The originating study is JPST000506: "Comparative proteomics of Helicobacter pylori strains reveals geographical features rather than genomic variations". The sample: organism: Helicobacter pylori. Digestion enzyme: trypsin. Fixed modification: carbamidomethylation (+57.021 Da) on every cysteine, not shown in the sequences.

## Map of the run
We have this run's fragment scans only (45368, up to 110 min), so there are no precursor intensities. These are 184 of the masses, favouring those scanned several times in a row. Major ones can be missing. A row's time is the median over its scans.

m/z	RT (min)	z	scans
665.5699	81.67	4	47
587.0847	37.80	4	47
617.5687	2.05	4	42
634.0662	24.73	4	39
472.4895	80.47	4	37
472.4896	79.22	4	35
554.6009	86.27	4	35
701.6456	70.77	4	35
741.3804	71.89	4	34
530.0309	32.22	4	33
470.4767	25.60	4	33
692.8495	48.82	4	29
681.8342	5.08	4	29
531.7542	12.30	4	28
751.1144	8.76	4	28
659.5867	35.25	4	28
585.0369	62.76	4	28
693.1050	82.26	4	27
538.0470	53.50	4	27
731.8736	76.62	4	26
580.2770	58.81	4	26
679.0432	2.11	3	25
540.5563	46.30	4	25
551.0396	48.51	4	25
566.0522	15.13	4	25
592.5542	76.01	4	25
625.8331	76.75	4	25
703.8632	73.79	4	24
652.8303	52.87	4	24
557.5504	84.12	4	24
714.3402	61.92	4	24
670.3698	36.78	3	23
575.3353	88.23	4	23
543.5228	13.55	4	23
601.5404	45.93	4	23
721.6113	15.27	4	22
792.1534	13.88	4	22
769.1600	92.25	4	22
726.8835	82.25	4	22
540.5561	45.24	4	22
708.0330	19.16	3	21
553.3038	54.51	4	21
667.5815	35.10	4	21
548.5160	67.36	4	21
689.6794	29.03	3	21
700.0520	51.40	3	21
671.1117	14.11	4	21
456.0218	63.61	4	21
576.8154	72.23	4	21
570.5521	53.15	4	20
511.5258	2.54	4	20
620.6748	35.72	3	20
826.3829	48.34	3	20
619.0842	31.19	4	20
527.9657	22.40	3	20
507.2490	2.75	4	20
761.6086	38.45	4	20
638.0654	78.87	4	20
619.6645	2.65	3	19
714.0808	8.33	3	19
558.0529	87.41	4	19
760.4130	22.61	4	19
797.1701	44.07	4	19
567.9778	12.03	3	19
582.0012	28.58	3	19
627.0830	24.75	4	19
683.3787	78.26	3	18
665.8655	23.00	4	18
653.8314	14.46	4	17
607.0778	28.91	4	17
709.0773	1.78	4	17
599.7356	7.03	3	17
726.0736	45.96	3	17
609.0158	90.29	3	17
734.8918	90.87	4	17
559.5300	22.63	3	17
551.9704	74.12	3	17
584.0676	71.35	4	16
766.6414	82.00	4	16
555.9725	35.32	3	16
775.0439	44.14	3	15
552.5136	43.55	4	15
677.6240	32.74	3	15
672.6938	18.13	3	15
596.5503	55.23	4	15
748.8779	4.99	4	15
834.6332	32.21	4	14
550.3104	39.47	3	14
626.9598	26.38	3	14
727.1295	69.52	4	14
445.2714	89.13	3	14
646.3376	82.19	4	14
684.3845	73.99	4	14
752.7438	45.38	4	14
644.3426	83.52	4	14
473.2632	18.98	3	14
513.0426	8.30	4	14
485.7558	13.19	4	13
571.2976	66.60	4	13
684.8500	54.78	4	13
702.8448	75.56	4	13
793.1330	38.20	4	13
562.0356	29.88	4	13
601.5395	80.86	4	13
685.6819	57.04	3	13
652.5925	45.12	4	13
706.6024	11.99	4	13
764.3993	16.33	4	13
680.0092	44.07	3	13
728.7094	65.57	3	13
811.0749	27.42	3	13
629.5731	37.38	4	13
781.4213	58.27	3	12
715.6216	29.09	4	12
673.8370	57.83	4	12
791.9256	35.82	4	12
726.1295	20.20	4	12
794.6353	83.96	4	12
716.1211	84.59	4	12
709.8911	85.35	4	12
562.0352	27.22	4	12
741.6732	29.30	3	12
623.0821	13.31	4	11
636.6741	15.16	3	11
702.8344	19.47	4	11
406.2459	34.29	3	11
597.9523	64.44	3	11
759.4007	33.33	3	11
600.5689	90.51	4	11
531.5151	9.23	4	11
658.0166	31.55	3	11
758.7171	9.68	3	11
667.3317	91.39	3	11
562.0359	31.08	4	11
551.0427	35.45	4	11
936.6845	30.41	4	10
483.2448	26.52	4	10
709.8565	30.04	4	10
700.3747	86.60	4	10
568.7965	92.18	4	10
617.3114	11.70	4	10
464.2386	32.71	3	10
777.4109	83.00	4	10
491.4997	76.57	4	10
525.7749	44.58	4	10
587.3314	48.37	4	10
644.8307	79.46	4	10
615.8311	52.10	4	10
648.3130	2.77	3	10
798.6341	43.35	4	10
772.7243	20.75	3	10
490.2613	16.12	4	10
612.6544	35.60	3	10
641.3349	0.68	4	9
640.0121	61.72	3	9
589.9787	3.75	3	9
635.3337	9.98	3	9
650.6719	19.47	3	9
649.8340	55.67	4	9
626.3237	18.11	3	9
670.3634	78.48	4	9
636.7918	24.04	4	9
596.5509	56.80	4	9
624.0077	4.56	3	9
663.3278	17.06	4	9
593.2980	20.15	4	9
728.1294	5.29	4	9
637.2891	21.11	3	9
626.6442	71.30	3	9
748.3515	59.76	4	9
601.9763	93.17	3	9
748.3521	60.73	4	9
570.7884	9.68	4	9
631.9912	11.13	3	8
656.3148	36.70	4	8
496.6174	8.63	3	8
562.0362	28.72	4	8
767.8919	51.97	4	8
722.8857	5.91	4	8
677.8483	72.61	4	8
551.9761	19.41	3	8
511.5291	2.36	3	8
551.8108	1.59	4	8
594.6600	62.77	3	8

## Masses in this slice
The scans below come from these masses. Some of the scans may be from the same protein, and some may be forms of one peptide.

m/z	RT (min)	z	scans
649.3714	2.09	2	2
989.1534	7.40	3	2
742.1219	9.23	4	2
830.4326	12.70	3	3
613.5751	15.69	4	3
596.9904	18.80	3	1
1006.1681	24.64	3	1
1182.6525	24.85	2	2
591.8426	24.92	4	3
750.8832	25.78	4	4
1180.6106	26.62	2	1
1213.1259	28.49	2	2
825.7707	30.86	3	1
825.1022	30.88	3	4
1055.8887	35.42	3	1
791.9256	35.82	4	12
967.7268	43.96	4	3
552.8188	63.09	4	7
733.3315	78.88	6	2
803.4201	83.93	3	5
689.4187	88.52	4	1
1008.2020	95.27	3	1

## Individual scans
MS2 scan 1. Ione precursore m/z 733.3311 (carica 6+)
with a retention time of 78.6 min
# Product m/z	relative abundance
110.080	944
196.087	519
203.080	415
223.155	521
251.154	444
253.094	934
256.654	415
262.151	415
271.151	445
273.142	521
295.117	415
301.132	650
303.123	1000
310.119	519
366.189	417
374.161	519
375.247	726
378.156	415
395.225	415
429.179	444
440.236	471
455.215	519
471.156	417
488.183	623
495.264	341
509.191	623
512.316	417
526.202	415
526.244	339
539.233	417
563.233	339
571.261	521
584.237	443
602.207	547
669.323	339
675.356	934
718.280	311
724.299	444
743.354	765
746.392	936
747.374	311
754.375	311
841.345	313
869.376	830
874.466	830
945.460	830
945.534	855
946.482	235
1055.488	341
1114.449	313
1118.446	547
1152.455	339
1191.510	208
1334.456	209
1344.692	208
Ranking:
* MGNANMIDSMIHDGLWDAFNDYHMGITADNVAQAYHISR (confidence 85%)
Assignments:
y2 +SR: 262.151
y3 +I: 375.247
y4 +H: 512.316
y4 2+: 256.654
y5 +Y: 675.356
y6 +A: 746.392
y7 +Q: 874.466
y8 +A: 945.460
y12: 1344.692
b3 +MGN: 303.123
b4 +A: 374.161
b5 +N: 488.183
y4-NH3: 495.264
b5-NH3: 471.156
b6-NH3: 602.207
int. HDG: 310.119
int. IHD: 366.189

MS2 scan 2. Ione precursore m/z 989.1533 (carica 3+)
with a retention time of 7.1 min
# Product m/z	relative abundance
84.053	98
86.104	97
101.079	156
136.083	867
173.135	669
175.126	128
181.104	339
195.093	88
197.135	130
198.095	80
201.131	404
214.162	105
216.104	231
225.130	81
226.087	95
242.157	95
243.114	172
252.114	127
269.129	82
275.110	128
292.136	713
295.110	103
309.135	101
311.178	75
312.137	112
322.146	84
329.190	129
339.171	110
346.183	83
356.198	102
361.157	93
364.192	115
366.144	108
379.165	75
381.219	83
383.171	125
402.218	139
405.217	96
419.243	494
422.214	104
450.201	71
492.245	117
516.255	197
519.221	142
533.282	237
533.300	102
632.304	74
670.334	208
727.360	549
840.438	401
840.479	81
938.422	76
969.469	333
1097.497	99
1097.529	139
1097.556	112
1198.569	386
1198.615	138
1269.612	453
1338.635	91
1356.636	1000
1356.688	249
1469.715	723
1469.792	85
Ranking:
* TVYQLNQSAYSQLLSATQELGHNPFR (confidence 99%)
Assignments:
y1 +R: 175.126
y3 +PF: 419.243
y4 +N: 533.282
y5 +H: 670.334
y6 +G: 727.360
y7 +L: 840.438
y8 +E: 969.469
y9 +Q: 1097.556
y10 +T: 1198.615
y11 +A: 1269.612
y12 +S: 1356.688
y13 +L: 1469.715
b2 +TV: 201.131
b3 +Y: 364.192
b4 +Q: 492.245
y3-NH3: 402.218
y4-NH3: 516.255
y12-H2O: 1338.635
b3-H2O: 346.183
int. GHN: 309.135
int. QLN: 356.198
int. YSQ: 379.165
int. YQL: 405.217
int. LGHN: 422.214
int. QSAY: 450.201

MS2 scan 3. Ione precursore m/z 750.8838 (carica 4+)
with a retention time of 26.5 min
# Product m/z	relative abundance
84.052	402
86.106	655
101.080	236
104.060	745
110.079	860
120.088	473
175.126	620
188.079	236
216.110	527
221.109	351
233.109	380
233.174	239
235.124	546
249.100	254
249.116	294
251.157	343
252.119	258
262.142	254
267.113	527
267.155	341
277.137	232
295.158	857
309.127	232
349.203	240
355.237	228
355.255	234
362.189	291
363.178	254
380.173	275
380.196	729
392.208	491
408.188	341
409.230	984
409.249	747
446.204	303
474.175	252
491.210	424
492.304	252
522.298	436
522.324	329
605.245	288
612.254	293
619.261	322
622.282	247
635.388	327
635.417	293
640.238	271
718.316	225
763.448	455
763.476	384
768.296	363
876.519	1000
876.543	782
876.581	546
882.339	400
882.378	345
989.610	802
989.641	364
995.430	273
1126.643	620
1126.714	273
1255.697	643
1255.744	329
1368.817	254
Ranking:
* MEQNHQNLQSQFFIEHILQILPHR (confidence 99%)
Assignments:
y1 +R: 175.126
y3 +PH: 409.230
y4 +L: 522.324
y5 +I: 635.388
y6 +Q: 763.448
y7 +L: 876.543
y8 +I: 989.610
y9 +H: 1126.714
y10 +E: 1255.744
y11 +I: 1368.817
b5: 640.238
b6 +Q: 768.296
b7 +N: 882.339
b8 +L: 995.430
y2-NH3: 295.158
y3-NH3: 392.208
a5: 612.254
int. ILQ: 355.237
int. IEH: 380.196

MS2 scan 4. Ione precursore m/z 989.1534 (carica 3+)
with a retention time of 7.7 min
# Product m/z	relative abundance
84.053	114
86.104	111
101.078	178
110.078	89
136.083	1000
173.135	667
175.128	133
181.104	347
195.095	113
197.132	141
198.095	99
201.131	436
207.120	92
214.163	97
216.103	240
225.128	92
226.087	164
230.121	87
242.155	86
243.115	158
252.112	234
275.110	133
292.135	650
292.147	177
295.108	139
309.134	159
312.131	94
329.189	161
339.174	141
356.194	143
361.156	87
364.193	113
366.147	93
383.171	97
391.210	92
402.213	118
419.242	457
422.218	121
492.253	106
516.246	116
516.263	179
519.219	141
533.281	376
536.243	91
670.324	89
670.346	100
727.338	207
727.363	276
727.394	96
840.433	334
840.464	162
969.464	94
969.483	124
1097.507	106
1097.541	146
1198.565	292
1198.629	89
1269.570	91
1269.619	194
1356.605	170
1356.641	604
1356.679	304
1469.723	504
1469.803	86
The same precursor as scan 2. The peaks in common include scan 2's y5, y6, y7, y8, y9, y11, y12 and y13.
Ranking:
* TVYQLNQSAYSQLLSATQELGHNPFR (confidence 99%)
Assignments:
y3 +PFR: 419.242
y4 +N: 533.281
y5 +H: 670.346
y6 +G: 727.363
y7 +L: 840.433
y8 +E: 969.483
y9 +Q: 1097.541
y10 +T: 1198.565
y11 +A: 1269.619
y12 +S: 1356.679
y13 +L: 1469.723
b2 +TV: 201.131
b3 +Y: 364.193
b4 +Q: 492.253
y3-NH3: 402.213
y4-NH3: 516.263
y12-NH3 2+: 670.324
a2: 173.135
int. GHN: 309.134
int. QLN: 356.194
int. LGHN: 422.218

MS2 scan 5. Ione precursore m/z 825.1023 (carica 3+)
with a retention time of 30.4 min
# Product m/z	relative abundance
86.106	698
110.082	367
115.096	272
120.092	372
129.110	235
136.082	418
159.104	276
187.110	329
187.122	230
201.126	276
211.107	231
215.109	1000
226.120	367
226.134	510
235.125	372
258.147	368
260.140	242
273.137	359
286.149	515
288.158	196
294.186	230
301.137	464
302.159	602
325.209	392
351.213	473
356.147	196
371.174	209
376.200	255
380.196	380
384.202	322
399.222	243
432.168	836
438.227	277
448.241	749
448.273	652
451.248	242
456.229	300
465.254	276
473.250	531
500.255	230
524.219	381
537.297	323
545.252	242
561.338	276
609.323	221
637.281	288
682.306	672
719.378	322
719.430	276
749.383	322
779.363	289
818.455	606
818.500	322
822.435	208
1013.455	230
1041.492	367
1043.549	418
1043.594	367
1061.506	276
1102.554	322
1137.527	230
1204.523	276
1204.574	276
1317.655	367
Ranking:
* NWMIHPYVYLIPQVGTLPGFK (confidence 99%)
Assignments:
y2 +FK: 294.186
y3 +G: 351.213
y4 +P: 448.241
y5 +L: 561.338
y7 +GT: 719.430
y8 +V: 818.455
y10 +PQ: 1043.594
b2 +NW: 301.137
b3 +M: 432.168
b4 +I: 545.252
b5 +H: 682.306
b6 +P: 779.363
b8 +YV: 1041.492
b9 +Y: 1204.574
b10 +L: 1317.655
y9-NH3 2+: 465.254
a2: 273.137
int. VGT: 258.147

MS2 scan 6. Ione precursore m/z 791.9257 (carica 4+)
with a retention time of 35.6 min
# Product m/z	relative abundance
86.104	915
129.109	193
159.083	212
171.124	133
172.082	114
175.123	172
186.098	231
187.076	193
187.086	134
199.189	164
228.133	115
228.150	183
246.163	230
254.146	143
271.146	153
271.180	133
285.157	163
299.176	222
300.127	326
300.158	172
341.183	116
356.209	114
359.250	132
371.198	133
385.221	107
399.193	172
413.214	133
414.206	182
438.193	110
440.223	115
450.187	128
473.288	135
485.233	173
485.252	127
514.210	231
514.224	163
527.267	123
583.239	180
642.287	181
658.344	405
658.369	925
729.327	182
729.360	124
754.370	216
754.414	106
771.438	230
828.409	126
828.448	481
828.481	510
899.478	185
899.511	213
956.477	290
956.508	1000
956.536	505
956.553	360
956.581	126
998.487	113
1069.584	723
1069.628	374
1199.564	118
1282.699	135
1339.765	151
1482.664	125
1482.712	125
Ranking:
* DALNASSLKPSDVDSVILGNVLGAGLGQNIAR (confidence 99%)
Assignments:
y1 +R: 175.123
y2 +A: 246.163
y3 +I: 359.250
y4 +N: 473.288
y6 +GQ: 658.369
y7 +L: 771.438
y8 +G: 828.481
y9 +A: 899.511
y10 +G: 956.536
y11 +L: 1069.628
y13 +NV: 1282.699
y14 +G: 1339.765
b2 +DA: 187.076
b3 +L: 300.158
b4 +N: 414.206
b5 +A: 485.233
b12: 1199.564
y2-H2O: 228.150
y7-NH3: 754.414
b7-NH3: 642.287
b8-H2O: 754.370
b15-H2O: 1482.712
a2: 159.083
int. GLG: 228.133
int. GNV: 271.146
int. LGN: 285.157
int. ALN: 299.176
int. PSD: 300.127
int. PSDV: 399.193
int. LGQN: 413.214
int. PSDVD: 514.224

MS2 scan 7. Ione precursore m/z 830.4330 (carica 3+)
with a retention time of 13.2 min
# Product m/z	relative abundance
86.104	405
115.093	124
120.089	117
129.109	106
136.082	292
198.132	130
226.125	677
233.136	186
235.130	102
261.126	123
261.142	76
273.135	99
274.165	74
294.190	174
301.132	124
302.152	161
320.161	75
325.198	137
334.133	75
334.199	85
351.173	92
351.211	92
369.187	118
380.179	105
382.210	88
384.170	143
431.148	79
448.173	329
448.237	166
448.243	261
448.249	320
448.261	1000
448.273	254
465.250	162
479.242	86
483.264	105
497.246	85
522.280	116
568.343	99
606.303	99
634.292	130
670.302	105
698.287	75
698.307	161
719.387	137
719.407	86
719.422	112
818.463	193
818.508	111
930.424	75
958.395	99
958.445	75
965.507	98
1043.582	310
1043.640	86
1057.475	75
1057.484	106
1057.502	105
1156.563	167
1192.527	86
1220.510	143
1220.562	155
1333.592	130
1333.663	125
Compared with scan 5, this peptide measures about 15.99 Da heavier. Recurring here: that scan's b2, y2, y3, y8 and y10. Moved by the same mass: scan 5's b5 to 698.307, b8 to 1057.484, b9 to 1220.562, b10 to 1333.663.
Ranking:
* NWM(+15.99)IHPYVYLIPQVGTLPGFK (confidence 99%)
Assignments:
y2 +FK: 294.190
y3 +G: 351.211
y4 +P: 448.261
y7 +GTL: 719.407
y8 +V: 818.463
y10 +PQ: 1043.582
y10 2+: 522.280
b2 +NW: 301.132
b3 +M(+15.99): 448.173
b5 +IH: 698.307
b7 +PY: 958.445
b8 +V: 1057.484
b9 +Y: 1220.562
b10 +L: 1333.663
y9-NH3 2+: 465.250
b3-CH4SO: 384.170
b3-NH3: 431.148
b9-CH4SO: 1156.563
a2: 273.135
a7: 930.424
int. PGF: 302.152
int. PQVG: 382.210
int. PQVGT: 483.264

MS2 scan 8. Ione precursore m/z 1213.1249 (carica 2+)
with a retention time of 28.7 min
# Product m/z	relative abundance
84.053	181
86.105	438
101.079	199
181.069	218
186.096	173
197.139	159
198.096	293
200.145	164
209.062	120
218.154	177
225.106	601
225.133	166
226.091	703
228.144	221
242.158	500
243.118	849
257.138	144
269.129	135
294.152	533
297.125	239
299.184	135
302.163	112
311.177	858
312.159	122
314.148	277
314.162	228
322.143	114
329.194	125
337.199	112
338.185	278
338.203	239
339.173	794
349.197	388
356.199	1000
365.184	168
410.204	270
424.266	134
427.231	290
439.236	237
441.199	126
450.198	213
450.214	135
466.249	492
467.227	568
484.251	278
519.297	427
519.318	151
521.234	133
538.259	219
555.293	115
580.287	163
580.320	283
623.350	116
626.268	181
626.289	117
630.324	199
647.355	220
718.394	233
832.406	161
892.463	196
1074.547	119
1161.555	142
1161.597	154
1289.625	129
Ranking:
* QNIQLNQALIQSLENAQGLMAK (confidence 99%)
Assignments:
y2 +AK: 218.154
y3 +M: 349.197
y5 +GL: 519.297
y6 +Q: 647.355
y7 +A: 718.394
y8 +N: 832.406
y10 +LE: 1074.547
y11 +S: 1161.597
y12 +Q: 1289.625
b2 +QN: 243.118
b3 +I: 356.199
b4 +Q: 484.251
y6-NH3: 630.324
b2-H2O: 225.106
b2-NH3: 226.091
b3-H2O: 338.185
b3-NH3: 339.173
b4-H2O: 466.249
b4-NH3: 467.227
b5-NH3: 580.320
b8-H2O: 892.463
int. NQA: 314.148
int. LNQA: 427.231

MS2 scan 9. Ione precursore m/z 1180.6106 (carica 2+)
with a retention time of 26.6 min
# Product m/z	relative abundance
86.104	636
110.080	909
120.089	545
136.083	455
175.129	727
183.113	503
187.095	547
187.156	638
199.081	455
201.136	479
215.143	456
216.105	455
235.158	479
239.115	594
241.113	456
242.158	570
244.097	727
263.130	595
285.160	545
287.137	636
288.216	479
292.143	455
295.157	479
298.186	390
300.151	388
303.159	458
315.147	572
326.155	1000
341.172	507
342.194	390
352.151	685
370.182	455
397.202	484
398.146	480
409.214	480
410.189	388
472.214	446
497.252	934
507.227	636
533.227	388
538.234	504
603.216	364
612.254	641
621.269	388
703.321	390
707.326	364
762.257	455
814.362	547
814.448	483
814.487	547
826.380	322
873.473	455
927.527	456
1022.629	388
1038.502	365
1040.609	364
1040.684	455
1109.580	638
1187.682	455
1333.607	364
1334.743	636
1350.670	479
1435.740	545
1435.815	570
Ranking:
* TNATHSNAQTFFILGINEILR (confidence 90%)
Assignments:
y7: 814.487
y8 +L: 927.527
y9 +I: 1040.684
y10 +F: 1187.682
y11 +F: 1334.743
y12 +T: 1435.815
b2 +TN: 216.105
b3 +A: 287.137
b6 +THS: 612.254
y9-H2O: 1022.629
b4-H2O: 370.182
b5-H2O: 507.227

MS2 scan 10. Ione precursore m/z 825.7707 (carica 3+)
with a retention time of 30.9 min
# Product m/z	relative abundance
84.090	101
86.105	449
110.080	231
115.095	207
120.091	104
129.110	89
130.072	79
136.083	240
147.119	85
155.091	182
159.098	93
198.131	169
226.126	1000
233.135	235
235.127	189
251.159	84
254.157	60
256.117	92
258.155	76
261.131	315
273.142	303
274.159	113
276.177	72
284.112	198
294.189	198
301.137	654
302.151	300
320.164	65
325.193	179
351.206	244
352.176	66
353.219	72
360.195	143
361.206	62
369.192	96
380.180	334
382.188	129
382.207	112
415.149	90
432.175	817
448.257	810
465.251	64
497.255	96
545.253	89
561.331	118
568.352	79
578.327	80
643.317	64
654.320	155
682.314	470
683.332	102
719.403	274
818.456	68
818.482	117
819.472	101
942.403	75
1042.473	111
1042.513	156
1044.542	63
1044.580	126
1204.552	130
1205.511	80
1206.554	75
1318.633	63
Ranking:
* NWMIHPYVYLIPEVGTLPGFK picked at isotope +1 (confidence 99%)
Assignments:
y2 +FK: 294.189
y3 +G: 351.206
y4 +P: 448.257
y5 +L: 561.331
y7 +GT: 719.403
y7 2+: 360.195
y8 +V: 818.482
y10 +PE: 1044.580
b2 +NW: 301.137
b3 +M: 432.175
b4 +I: 545.253
b5 +H: 682.314
b7 +PY: 942.403
b9 +VY: 1204.552
y9-H2O 2+: 465.251
b2-NH3: 284.112
b3-NH3: 415.149
a2: 273.142
a5: 654.320
int. PGF: 302.151
int. MIH: 382.188
int. HPYV: 497.255
y8 isotope: 819.472

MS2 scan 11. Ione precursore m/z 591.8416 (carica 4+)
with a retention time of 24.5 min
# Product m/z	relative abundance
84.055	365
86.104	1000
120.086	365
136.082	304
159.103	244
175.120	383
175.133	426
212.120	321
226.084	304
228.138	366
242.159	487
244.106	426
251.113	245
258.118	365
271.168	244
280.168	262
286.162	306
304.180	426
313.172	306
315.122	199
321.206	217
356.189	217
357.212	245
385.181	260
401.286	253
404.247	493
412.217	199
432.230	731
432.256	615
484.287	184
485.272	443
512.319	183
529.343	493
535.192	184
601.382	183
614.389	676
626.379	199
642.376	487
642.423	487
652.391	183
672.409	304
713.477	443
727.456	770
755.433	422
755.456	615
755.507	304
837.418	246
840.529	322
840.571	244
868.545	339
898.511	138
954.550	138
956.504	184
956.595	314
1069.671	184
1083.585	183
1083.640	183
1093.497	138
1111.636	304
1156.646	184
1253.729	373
Ranking:
* RFQPILLNEPSINEALQILR (confidence 99%)
Assignments:
y1 +R: 175.120
y3 +IL: 401.286
y4 +Q: 529.343
y5 +L: 642.423
y6 +A: 713.477
y8 +NE: 956.595
y9 +I: 1069.671
y10 +S: 1156.646
y11 +P: 1253.729
b2 +RF: 304.180
b3 +Q: 432.230
b5 +PI: 642.376
b6 +L: 755.456
b7 +L: 868.545
b9 +NE: 1111.636
y2-NH3: 271.168
y4-NH3: 512.319
b2-H2O: 286.162
b5-NH3 2+: 313.172
a3: 404.247
a5: 614.389
a6: 727.456
a9: 1083.640
int. PSIN: 412.217

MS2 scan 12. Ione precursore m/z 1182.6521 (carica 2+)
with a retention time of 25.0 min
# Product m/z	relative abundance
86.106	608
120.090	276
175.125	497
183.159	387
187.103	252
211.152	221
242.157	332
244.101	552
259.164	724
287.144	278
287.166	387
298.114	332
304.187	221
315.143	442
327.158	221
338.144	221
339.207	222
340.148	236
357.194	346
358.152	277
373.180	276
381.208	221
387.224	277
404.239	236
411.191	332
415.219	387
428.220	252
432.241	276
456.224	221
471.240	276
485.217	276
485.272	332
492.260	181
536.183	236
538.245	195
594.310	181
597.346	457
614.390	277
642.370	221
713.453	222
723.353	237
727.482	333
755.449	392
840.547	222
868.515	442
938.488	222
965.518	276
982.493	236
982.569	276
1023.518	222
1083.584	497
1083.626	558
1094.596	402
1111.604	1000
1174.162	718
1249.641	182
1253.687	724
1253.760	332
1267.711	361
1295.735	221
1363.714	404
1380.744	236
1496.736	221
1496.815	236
The same neutral mass as scan 11, in a different charge state. The peaks in common include that scan's b2, b3, b5, b6 and y1.
Ranking:
* RFQPILLNEPSINEALQILR (confidence 99%)
Assignments:
y1 +R: 175.125
y6: 713.453
y11: 1253.687
y13 +NE: 1496.815
b2 +RF: 304.187
b3 +Q: 432.241
b5 +PI: 642.370
b6 +L: 755.449
b7 +L: 868.515
b8 +N: 982.569
b9 +E: 1111.604
b11 +PS: 1295.735
b17 2+: 982.493
b2-NH3: 287.144
b3-NH3: 415.219
b8-NH3: 965.518
b9-NH3: 1094.596
a3: 404.239
a7: 840.547
a9: 1083.626
a11: 1267.711
precursor-NH3 2+: 1174.162
int. FQP: 373.180

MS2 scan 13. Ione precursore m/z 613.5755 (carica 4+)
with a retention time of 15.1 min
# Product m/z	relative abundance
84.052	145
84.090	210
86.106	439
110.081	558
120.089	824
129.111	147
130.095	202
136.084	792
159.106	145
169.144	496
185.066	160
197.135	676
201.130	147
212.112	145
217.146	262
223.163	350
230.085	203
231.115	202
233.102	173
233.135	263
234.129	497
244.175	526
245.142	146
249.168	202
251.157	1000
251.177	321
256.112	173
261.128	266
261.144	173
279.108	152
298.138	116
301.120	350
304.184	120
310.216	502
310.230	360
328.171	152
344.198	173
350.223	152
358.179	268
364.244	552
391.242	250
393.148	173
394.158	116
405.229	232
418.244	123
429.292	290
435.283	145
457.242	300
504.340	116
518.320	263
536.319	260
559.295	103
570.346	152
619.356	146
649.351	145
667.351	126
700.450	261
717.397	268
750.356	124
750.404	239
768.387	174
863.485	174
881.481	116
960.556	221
Ranking:
* LHIATMTPYDNSFPYPVLFPK (confidence 90%)
Assignments:
y2 +PK: 244.175
y3 +F: 391.242
y4 +L: 504.340
y6 +PV: 700.450
y7 +Y: 863.485
y8 +P: 960.556
b2 +LH: 251.157
b3 +I: 364.244
b4 +A: 435.283
b5 +T: 536.319
b6 +M: 667.351
b7 +T: 768.387
b2-H2O: 233.135
b5-H2O: 518.320
b6-H2O: 649.351
b7-H2O: 750.404
a2: 223.163
int. PVL: 310.216
int. PYP: 358.179
int. YDN: 393.148

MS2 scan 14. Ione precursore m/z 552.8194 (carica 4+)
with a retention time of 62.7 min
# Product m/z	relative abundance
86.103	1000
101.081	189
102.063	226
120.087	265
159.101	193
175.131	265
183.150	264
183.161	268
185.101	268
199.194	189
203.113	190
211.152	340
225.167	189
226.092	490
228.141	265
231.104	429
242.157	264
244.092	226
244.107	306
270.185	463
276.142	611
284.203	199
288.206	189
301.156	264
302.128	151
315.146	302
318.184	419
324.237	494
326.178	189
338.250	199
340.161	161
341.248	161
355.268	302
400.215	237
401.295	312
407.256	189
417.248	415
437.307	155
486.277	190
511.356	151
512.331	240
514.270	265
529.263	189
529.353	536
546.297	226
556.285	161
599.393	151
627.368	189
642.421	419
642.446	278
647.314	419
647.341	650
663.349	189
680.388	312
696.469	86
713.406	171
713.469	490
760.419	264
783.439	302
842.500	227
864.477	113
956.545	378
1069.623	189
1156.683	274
Against scan 11, the neutral mass is about 156.09 Da lighter. The peaks in common include scan 11's y3, y4, y5 and y6. Moved by the same mass: scan 11's b3 to 276.142 (b2 here), b5 to 486.277 (b4 here).
Ranking:
* FQPILLNEPSINEALQILR (confidence 99%)
Assignments:
y2 +LR: 288.206
y3 +I: 401.295
y4 +Q: 529.353
y5 +L: 642.421
y6 +A: 713.469
y7 +E: 842.500
y8 +N: 956.545
y9 +I: 1069.623
y10 +S: 1156.683
y11 2+ +P: 627.368
b2 +FQ: 276.142
b4 +PI: 486.277
y4-NH3: 512.331
y6-NH3: 696.469
int. PIL: 324.237
Another precursor seems to contribute: VGILVWDLITEVNGK [z=3] - b3 270.185, y3 318.184, y4 417.248, y5 546.297, y6 647.341, y7 760.419, b7 783.439

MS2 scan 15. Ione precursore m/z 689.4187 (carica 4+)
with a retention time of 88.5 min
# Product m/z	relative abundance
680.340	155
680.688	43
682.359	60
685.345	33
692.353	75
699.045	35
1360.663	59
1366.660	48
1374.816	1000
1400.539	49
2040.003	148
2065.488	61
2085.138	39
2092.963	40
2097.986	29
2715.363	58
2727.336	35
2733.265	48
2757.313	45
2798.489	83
Ranking: unassigned

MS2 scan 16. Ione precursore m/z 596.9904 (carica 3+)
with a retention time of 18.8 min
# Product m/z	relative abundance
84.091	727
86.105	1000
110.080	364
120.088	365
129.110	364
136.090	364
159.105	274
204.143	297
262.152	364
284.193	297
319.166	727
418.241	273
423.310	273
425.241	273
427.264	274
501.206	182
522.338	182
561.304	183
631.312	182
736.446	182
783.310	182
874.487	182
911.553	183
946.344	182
Ranking:
* RLDYALFNQHLVGSR (confidence 70%)
Assignments:
y2 +SR: 262.152
y3 +G: 319.166
y4 +V: 418.241
b9 2+: 561.304
a1: 129.110

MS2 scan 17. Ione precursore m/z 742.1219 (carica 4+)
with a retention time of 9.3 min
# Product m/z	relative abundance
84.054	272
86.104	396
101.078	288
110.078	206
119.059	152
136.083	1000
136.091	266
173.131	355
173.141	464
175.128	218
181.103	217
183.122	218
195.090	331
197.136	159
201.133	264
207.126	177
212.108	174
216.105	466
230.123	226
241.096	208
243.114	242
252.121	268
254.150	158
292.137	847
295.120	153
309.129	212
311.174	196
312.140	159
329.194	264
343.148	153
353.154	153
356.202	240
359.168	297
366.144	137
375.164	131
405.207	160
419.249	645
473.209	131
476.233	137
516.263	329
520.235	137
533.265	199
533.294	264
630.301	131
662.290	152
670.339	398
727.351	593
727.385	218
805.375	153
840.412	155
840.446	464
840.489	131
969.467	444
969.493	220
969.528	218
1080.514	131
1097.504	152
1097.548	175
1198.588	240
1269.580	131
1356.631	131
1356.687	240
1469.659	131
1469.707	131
The same neutral mass as scan 4, in a different charge state, but 2 min later. Shared peaks include that scan's y5, y6, y7, y8, y9, y10, y12 and y13.
Ranking:
* TVYQLNQSAYSQLLSATQELGHNPFR (confidence 90%)
Assignments:
y3 +PFR: 419.249
y4 +N: 533.294
y5 +H: 670.339
y6 +G: 727.351
y7 +L: 840.446
y8 +E: 969.493
y9 +Q: 1097.548
y10 +T: 1198.588
y12 +SA: 1356.687
y13 +L: 1469.707
y4-NH3: 516.263
y8-H2O 2+: 476.233
y9-NH3: 1080.514
a2: 173.131
int. GHN: 309.129
int. NPF: 359.168
int. YQL: 405.207

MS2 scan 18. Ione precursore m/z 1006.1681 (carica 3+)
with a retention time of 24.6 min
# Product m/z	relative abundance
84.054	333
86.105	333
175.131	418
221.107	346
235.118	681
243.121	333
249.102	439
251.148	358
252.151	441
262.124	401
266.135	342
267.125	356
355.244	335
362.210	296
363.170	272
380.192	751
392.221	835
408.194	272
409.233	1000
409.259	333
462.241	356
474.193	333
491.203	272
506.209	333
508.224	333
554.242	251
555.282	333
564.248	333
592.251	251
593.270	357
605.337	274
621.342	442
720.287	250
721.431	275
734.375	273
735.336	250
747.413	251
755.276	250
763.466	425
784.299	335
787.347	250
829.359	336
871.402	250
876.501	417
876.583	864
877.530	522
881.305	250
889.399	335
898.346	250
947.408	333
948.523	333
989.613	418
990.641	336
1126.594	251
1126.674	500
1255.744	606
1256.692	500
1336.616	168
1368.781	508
Compared with scan 3, the neutral mass is about 15.98 Da heavier. Shared peaks include scan 3's y3, y6, y8 and y10.
Ranking:
* M(+15.99)EQNHQNLQSQFFIEHILQILPHR (confidence 90%)
Assignments:
y3 +PHR: 409.233
y6 +QIL: 763.466
y7 +L: 876.501
y8 +I: 989.613
y9 +H: 1126.674
y10 +E: 1255.744
y11 +I: 1368.781
b6: 784.299
b7 +N: 898.346
b8 2+ +L: 506.209
b5-CH4SO: 592.251
b7-NH3: 881.305
b11-H2O: 1336.616
int. SQF: 363.170
int. IEH: 380.192
int. QNHQ: 508.224

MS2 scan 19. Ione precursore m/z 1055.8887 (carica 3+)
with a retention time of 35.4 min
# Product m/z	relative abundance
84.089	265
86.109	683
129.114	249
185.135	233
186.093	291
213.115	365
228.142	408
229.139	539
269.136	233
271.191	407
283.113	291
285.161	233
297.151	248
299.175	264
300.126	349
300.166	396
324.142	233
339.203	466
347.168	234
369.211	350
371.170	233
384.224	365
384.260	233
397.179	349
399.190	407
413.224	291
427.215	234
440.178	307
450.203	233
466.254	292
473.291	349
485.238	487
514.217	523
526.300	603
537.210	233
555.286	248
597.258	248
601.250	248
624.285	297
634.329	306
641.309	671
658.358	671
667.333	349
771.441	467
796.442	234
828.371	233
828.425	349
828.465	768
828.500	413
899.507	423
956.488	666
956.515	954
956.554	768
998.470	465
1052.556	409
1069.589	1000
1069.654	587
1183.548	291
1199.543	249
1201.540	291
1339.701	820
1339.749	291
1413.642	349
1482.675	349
Ranking:
* DALNASSLEPSDVDSVILGNVLGAGLGQNIAR (confidence 90%)
Assignments:
y4: 473.291
y6 +GQ: 658.358
y7 +L: 771.441
y8 +G: 828.465
y9 +A: 899.507
y10 +G: 956.515
y11 +L: 1069.589
y14 +GNV: 1339.749
b3 +DAL: 300.166
b5 +NA: 485.238
b10: 998.470
y2-H2O: 228.142
y11-NH3: 1052.556
b4-NH3: 397.179
b7-H2O: 641.309
b12-NH3: 1183.548
int. ALN: 299.175
int. GQN: 300.126
int. LGNV: 384.224
int. PSDV: 399.190
int. SLEP: 427.215
int. PSDVD: 514.217
int. PSDVDS: 601.250
imm R: 129.114

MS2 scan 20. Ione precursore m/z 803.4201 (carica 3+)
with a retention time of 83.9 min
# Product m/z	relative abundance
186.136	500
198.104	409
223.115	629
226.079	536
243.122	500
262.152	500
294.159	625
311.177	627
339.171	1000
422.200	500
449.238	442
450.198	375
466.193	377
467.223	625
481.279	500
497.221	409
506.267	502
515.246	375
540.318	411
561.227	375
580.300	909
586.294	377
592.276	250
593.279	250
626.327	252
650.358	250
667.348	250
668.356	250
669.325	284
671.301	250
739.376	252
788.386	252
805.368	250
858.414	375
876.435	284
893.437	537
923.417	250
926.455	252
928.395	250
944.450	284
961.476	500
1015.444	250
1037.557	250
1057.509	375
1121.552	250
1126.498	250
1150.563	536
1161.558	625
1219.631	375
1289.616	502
Ranking:
* (-17.03)-QNIQLNQALIQSLENAQGLMAK (confidence 90%)
Assignments:
y9: 961.476
y11 +SL: 1161.558
y12 +Q: 1289.616
b2 +(-17.03)-QN: 226.079
b3 +I: 339.171
b4 +Q: 467.223
b5 +L: 580.300
b8 +NQA: 893.437
y9-NH3: 944.450
y10-NH3: 1057.509
b4-NH3: 450.198
b7-NH3: 805.368
b8-NH3: 876.435
a3: 311.177

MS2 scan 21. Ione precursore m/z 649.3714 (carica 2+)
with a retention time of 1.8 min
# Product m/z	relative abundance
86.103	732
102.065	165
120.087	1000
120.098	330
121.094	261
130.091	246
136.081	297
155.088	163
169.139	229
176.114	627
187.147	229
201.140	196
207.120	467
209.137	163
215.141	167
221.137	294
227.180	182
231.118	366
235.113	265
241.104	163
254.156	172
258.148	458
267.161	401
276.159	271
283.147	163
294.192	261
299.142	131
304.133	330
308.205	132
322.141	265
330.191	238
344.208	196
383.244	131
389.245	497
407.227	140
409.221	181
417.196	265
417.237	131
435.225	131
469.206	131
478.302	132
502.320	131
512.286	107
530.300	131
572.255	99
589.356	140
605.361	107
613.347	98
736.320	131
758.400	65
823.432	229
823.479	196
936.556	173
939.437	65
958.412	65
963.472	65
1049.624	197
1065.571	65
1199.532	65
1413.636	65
Ranking:
* FTILSFSLLEK (confidence 99%)
Assignments:
y2 +EK: 276.159
y3 +L: 389.245
y4 +L: 502.320
y5 +S: 589.356
y7 +SF: 823.479
y8 +L: 936.556
y9 +I: 1049.624
y1-NH3: 130.091
y2-H2O: 258.148
b2-H2O: 231.118
b3-H2O: 344.208
a2: 221.137
int. SFS-H2O: 304.133
int. SFS: 322.141
int. LSFS: 435.225

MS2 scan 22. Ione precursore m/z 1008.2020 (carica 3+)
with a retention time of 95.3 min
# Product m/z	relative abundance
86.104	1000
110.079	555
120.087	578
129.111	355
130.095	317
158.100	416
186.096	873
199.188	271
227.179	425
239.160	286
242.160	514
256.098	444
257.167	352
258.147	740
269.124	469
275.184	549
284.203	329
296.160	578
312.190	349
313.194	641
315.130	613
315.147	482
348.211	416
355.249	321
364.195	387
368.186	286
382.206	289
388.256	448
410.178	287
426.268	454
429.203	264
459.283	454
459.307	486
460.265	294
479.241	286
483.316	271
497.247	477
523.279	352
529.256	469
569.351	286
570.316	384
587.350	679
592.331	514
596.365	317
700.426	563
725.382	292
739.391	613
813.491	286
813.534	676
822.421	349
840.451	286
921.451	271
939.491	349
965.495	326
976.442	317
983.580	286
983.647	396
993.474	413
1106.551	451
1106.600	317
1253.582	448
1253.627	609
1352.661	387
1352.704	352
Ranking:
* NAEVTPLHMLFVMLNNSQGILIQALQK (confidence 90%)
Assignments:
y3 +LQK: 388.256
y4 +A: 459.283
y5 +Q: 587.350
y6 +I: 700.426
y7 +L: 813.534
y9 +GI: 983.647
b3 +NAE: 315.130
b7: 725.382
b9 +HM: 993.474
b9 2+: 497.247
b10 +L: 1106.551
b11 +F: 1253.627
b12 +V: 1352.704
y2-NH3: 258.147
y5-NH3: 570.316
b9-NH3: 976.442
a9: 965.495
int. TPL: 312.190
int. LIQA: 426.268
int. LNNS: 429.203
int. PLHM: 479.241
int. HMLF: 529.256
int. PLHML: 592.331
int. PLHMLF: 739.391

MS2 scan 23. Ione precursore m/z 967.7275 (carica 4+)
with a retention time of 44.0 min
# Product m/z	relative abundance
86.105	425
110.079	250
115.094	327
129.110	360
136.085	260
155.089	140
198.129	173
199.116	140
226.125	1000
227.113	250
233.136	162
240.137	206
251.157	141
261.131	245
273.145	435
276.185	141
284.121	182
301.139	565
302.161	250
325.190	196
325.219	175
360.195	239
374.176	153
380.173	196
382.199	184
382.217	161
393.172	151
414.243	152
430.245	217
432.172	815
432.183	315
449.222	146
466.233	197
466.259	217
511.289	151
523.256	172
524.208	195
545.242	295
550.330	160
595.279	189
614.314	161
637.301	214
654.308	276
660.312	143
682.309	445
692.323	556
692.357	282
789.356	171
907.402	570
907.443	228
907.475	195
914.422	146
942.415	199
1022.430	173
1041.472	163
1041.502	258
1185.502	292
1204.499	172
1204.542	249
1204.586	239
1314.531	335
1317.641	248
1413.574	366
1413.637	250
Against scan 5, the neutral mass is about 1394.60 Da heavier. Recurring here: that scan's b2, b3, b4, b5, b8 and b10.
Ranking:
* NWMIHPYVYLIPQVGTLPGFKVEYDTNPEFSGR (confidence 99%)
Assignments:
y4: 466.233
y5 +E: 595.279
y6 +P: 692.323
y8 +TN: 907.443
y9 +D: 1022.430
y10 +Y: 1185.502
y11 +E: 1314.531
y12 +V: 1413.637
b2 +NW: 301.139
b3 +M: 432.172
b4 +I: 545.242
b5 +H: 682.309
b7 +PY: 942.415
b8 +V: 1041.502
b9 +Y: 1204.542
b10 +L: 1317.641
y4-NH3: 449.222
y7-NH3: 789.356
a2: 273.145
a5: 654.308
a7: 914.422
int. PQVG: 382.199
int. PGFK: 430.245
int. PYVY: 523.256
imm R: 129.110

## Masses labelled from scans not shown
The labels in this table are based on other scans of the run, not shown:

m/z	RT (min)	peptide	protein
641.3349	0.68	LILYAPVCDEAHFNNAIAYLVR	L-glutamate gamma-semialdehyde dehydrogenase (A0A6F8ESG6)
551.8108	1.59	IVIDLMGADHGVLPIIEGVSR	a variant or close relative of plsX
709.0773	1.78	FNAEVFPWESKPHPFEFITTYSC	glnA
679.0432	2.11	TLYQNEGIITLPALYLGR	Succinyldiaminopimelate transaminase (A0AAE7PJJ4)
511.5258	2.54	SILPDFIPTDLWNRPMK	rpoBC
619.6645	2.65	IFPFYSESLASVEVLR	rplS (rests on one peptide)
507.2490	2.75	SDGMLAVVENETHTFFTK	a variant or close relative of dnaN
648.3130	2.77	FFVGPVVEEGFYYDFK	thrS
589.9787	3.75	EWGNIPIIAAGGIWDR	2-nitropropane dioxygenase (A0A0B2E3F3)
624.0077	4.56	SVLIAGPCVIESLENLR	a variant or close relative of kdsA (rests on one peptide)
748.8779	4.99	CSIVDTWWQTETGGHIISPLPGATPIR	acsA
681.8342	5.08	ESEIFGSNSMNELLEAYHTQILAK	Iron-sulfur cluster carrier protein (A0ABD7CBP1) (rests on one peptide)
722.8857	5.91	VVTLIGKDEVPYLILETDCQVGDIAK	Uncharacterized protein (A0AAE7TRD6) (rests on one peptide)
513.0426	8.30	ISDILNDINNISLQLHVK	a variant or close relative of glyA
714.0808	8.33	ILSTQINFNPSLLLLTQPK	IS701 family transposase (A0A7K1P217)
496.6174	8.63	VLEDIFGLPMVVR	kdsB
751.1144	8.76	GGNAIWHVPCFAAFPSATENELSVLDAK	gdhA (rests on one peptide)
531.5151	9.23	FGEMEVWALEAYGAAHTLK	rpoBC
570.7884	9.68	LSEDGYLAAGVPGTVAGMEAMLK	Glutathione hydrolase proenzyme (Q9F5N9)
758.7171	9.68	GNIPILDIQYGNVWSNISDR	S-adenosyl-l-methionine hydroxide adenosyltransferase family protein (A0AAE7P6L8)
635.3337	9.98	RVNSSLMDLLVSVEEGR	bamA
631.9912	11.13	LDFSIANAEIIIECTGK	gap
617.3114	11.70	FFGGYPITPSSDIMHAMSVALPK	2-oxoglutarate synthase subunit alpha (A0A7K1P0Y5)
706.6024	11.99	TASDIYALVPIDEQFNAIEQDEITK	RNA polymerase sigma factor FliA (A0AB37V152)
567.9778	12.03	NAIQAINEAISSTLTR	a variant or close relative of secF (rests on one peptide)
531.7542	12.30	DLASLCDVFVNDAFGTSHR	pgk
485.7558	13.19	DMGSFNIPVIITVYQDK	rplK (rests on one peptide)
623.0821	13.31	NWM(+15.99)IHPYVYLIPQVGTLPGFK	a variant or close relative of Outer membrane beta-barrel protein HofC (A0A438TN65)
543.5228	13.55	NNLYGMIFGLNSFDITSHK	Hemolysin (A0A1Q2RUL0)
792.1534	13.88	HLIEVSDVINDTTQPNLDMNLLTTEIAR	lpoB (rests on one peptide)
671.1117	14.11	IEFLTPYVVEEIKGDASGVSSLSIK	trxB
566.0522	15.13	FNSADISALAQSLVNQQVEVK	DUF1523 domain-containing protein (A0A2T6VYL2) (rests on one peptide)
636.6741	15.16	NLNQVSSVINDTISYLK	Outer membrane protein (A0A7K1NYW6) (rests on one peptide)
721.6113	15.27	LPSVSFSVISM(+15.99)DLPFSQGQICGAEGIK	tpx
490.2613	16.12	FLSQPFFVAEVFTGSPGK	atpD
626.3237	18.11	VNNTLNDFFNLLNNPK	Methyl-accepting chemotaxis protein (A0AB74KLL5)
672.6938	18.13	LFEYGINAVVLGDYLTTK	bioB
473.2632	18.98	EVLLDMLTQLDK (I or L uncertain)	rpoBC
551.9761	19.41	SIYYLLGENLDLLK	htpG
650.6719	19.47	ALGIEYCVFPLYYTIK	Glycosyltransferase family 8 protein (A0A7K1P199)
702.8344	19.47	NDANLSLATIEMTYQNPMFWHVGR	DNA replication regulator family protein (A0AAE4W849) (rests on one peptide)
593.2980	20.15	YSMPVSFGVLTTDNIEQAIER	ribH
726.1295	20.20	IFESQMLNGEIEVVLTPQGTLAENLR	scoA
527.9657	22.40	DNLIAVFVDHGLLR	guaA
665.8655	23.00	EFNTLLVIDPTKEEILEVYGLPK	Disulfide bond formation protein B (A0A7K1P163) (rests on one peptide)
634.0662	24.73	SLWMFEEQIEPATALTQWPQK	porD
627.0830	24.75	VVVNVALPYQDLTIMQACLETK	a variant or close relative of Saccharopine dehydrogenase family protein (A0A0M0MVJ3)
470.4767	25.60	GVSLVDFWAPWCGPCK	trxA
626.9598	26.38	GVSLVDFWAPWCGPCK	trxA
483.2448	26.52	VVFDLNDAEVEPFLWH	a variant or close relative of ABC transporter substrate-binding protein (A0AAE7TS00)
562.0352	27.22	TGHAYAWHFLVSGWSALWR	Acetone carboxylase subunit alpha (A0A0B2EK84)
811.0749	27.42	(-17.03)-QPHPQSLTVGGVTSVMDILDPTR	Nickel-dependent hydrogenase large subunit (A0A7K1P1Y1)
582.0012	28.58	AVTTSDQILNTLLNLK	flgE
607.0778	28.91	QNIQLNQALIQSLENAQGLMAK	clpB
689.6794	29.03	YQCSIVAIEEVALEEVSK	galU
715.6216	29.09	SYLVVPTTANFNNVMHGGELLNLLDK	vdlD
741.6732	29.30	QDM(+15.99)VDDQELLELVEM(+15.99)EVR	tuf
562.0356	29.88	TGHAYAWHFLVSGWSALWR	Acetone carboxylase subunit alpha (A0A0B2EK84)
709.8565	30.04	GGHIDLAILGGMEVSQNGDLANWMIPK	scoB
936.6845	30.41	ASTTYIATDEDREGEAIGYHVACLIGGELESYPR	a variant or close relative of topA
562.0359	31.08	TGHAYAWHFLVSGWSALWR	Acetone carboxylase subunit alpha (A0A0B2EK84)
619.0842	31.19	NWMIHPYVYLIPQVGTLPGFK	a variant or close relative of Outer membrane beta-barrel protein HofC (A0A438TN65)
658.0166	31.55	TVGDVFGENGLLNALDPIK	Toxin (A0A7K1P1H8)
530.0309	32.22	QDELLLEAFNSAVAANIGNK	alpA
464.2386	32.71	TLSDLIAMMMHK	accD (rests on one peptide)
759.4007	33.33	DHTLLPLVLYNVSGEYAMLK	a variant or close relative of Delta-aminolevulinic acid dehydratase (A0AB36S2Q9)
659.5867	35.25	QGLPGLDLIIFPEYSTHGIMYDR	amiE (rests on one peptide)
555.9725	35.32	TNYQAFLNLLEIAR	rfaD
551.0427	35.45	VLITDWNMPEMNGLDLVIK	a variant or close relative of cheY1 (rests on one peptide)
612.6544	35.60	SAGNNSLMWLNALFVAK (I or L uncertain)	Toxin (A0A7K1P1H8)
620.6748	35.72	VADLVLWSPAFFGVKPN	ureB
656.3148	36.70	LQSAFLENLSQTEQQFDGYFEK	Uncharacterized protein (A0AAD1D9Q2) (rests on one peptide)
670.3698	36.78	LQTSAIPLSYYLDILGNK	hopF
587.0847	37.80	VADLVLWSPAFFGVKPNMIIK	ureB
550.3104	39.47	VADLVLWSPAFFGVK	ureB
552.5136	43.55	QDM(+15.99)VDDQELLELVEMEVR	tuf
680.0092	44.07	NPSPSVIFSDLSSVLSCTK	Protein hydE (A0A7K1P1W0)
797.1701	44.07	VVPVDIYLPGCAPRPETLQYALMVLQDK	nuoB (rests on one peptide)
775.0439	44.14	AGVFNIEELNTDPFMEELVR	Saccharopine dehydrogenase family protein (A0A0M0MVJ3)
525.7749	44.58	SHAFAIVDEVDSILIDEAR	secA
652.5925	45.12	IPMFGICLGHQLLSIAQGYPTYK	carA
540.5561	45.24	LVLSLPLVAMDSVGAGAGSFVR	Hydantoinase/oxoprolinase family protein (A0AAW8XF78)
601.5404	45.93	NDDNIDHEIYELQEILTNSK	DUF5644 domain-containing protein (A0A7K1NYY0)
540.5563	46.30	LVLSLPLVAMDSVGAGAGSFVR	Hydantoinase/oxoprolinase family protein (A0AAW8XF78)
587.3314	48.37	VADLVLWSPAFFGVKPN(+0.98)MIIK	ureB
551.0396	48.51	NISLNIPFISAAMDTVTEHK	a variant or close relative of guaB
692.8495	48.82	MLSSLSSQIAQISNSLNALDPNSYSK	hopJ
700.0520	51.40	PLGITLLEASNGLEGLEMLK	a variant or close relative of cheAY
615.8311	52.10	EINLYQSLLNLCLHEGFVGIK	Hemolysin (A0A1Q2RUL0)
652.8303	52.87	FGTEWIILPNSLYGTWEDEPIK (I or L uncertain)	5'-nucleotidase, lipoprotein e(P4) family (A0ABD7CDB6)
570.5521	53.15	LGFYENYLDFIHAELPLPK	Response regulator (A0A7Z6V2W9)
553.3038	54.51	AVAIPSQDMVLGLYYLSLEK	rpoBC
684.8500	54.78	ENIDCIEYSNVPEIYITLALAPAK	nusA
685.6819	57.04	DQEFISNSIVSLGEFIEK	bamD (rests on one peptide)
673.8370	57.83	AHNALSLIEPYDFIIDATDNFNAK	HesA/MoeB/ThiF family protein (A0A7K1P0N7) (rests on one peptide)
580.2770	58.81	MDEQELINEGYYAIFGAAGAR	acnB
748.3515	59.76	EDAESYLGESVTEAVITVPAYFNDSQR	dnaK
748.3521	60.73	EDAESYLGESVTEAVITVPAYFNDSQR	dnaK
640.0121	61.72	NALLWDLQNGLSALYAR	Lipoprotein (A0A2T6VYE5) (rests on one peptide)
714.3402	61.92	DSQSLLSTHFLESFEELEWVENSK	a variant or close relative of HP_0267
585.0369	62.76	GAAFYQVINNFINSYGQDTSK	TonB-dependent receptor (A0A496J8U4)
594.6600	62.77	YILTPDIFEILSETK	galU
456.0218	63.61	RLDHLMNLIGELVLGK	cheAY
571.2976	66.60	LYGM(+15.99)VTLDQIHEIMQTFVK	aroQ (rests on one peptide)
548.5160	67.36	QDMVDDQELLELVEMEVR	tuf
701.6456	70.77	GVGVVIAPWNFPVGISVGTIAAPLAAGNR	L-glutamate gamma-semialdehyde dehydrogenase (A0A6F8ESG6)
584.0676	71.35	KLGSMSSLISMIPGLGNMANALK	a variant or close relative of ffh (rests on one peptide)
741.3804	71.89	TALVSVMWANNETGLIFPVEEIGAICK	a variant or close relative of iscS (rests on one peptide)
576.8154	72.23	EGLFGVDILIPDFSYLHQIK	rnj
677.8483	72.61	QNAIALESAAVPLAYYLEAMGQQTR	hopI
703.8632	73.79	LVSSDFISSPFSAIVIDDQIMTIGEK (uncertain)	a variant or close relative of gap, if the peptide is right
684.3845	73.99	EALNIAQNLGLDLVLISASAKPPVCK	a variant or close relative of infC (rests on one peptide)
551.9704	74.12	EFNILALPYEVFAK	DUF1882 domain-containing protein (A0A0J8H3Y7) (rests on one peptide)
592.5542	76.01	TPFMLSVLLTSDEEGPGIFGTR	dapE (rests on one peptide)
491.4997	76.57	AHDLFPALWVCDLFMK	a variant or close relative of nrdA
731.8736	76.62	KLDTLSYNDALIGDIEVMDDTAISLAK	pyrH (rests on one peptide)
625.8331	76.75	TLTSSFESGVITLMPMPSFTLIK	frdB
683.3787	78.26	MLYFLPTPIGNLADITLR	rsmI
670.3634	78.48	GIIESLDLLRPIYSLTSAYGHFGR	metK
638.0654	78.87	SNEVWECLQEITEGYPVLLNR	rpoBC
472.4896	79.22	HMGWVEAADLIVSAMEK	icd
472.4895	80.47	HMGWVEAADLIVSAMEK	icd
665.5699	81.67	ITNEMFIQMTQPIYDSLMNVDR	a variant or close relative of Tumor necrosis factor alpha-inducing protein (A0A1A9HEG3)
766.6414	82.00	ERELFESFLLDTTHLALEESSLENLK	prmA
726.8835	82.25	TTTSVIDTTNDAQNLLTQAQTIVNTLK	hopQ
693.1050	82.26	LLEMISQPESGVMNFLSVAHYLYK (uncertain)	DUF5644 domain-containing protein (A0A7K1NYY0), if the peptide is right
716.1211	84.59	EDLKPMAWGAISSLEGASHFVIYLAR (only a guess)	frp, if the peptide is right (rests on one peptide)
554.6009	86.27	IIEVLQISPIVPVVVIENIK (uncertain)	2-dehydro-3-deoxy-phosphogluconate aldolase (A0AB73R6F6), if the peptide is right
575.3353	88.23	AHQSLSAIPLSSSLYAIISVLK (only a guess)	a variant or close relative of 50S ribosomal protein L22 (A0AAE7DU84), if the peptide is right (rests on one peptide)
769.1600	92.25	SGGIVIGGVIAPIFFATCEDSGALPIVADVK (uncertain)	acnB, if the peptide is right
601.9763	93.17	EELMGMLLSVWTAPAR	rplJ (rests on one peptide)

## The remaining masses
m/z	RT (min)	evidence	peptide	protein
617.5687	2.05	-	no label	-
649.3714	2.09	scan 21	FTILSFSLLEK	Uncharacterized protein (A0AAC8N3F4)
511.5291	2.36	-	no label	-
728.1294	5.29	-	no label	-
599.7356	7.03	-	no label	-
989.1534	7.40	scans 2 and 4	TVYQLNQSAYSQLLSATQELGHNPFR	Putative Outer membrane protein (A0A6F8EKS1)
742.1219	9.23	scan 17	TVYQLNQSAYSQLLSATQELGHNPFR	Putative Outer membrane protein (A0A6F8EKS1)
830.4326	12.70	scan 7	NWM(+15.99)IHPYVYLIPQVGTLPGFK	a variant or close relative of Outer membrane beta-barrel protein HofC (A0A438TN65)
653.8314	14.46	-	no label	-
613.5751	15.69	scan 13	LHIATMTPYDNSFPYPVLFPK	gpmI
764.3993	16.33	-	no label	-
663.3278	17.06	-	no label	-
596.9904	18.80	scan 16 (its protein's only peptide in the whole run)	RLDYALFNQHLVGSR (uncertain)	TlyA family RNA methyltransferase (A0ABD7CC91), if the peptide is right (rests on one peptide)
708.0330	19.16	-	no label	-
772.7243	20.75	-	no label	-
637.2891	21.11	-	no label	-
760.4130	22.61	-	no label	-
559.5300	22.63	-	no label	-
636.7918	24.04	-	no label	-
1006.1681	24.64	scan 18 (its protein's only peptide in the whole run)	M(+15.99)EQNHQNLQSQFFIEHILQILPHR	a variant or close relative of fabZ (rests on one peptide)
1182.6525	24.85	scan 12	RFQPILLNEPSINEALQILR	clpB
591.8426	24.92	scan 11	RFQPILLNEPSINEALQILR	clpB
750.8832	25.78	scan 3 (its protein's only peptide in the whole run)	MEQNHQNLQSQFFIEHILQILPHR	a variant or close relative of fabZ (rests on one peptide)
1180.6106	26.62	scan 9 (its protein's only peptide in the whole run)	TNATHSNAQTFFILGINEILR	Lytic transglycosylase domain-containing protein (A0ABD7CCZ3) (rests on one peptide)
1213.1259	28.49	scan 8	QNIQLNQALIQSLENAQGLMAK	clpB
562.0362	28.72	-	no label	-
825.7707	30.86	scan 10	NWMIHPYVYLIPEVGTLPGFK picked at isotope +1	a variant or close relative of Outer membrane beta-barrel protein HofC (A0A438TN65)
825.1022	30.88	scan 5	NWMIHPYVYLIPQVGTLPGFK	a variant or close relative of Outer membrane beta-barrel protein HofC (A0A438TN65)
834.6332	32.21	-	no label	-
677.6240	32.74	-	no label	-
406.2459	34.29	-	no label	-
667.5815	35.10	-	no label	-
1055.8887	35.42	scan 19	DALNASSLEPSDVDSVILGNVLGAGLGQNIAR	a variant or close relative of Acetyl-CoA C-acetyltransferase (A0ABD7CD11)
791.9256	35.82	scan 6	DALNASSLKPSDVDSVILGNVLGAGLGQNIAR	a variant or close relative of Acetyl-CoA C-acetyltransferase (A0ABD7CD11)
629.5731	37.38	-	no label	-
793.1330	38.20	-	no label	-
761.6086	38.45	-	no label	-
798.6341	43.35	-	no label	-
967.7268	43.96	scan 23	NWMIHPYVYLIPQVGTLPGFKVEYDTNPEFSGR	a variant or close relative of Outer membrane beta-barrel protein HofC (A0A438TN65)
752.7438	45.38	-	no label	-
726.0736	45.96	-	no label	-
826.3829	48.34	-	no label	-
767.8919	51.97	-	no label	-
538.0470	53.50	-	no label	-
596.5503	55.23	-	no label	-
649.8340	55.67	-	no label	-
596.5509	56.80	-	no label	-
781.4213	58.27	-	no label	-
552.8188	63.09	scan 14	FQPILLNEPSINEALQILR	clpB
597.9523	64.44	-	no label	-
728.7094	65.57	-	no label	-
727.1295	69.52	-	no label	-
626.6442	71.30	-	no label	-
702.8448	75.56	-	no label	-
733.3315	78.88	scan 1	MGNANMIDSMIHDGLWDAFNDYHMGITADNVAQAYHISR	Acetyl-CoA C-acetyltransferase (A0ABD7CD11)
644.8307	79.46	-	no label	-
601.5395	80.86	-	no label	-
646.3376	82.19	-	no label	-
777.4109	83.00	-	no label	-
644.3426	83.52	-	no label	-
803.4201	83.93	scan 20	(-17.03)-QNIQLNQALIQSLENAQGLMAK	clpB
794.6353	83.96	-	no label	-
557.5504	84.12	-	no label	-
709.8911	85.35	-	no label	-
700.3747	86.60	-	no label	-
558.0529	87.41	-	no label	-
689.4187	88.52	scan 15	no label	-
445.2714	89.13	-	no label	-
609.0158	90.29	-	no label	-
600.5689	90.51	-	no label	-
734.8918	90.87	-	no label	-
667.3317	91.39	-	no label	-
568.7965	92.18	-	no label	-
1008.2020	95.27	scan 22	NAEVTPLHMLFVMLNNSQGILIQALQK	a variant or close relative of clpB

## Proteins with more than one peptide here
- Scans 1, 6 and 19: 3 peptides of Acetyl-CoA C-acetyltransferase (HGK51_03365, A0ABD7CD11) or of its close relatives.
- Scans 5, 7, 10 and 23: 3 peptides of Outer membrane beta-barrel protein HofC (EC574_07940, A0A438TN65) or of its close relatives.
- Scans 8, 11, 12, 14, 20 and 22: 4 peptides of Chaperone protein ClpB (clpB, P71404) or of its close relatives.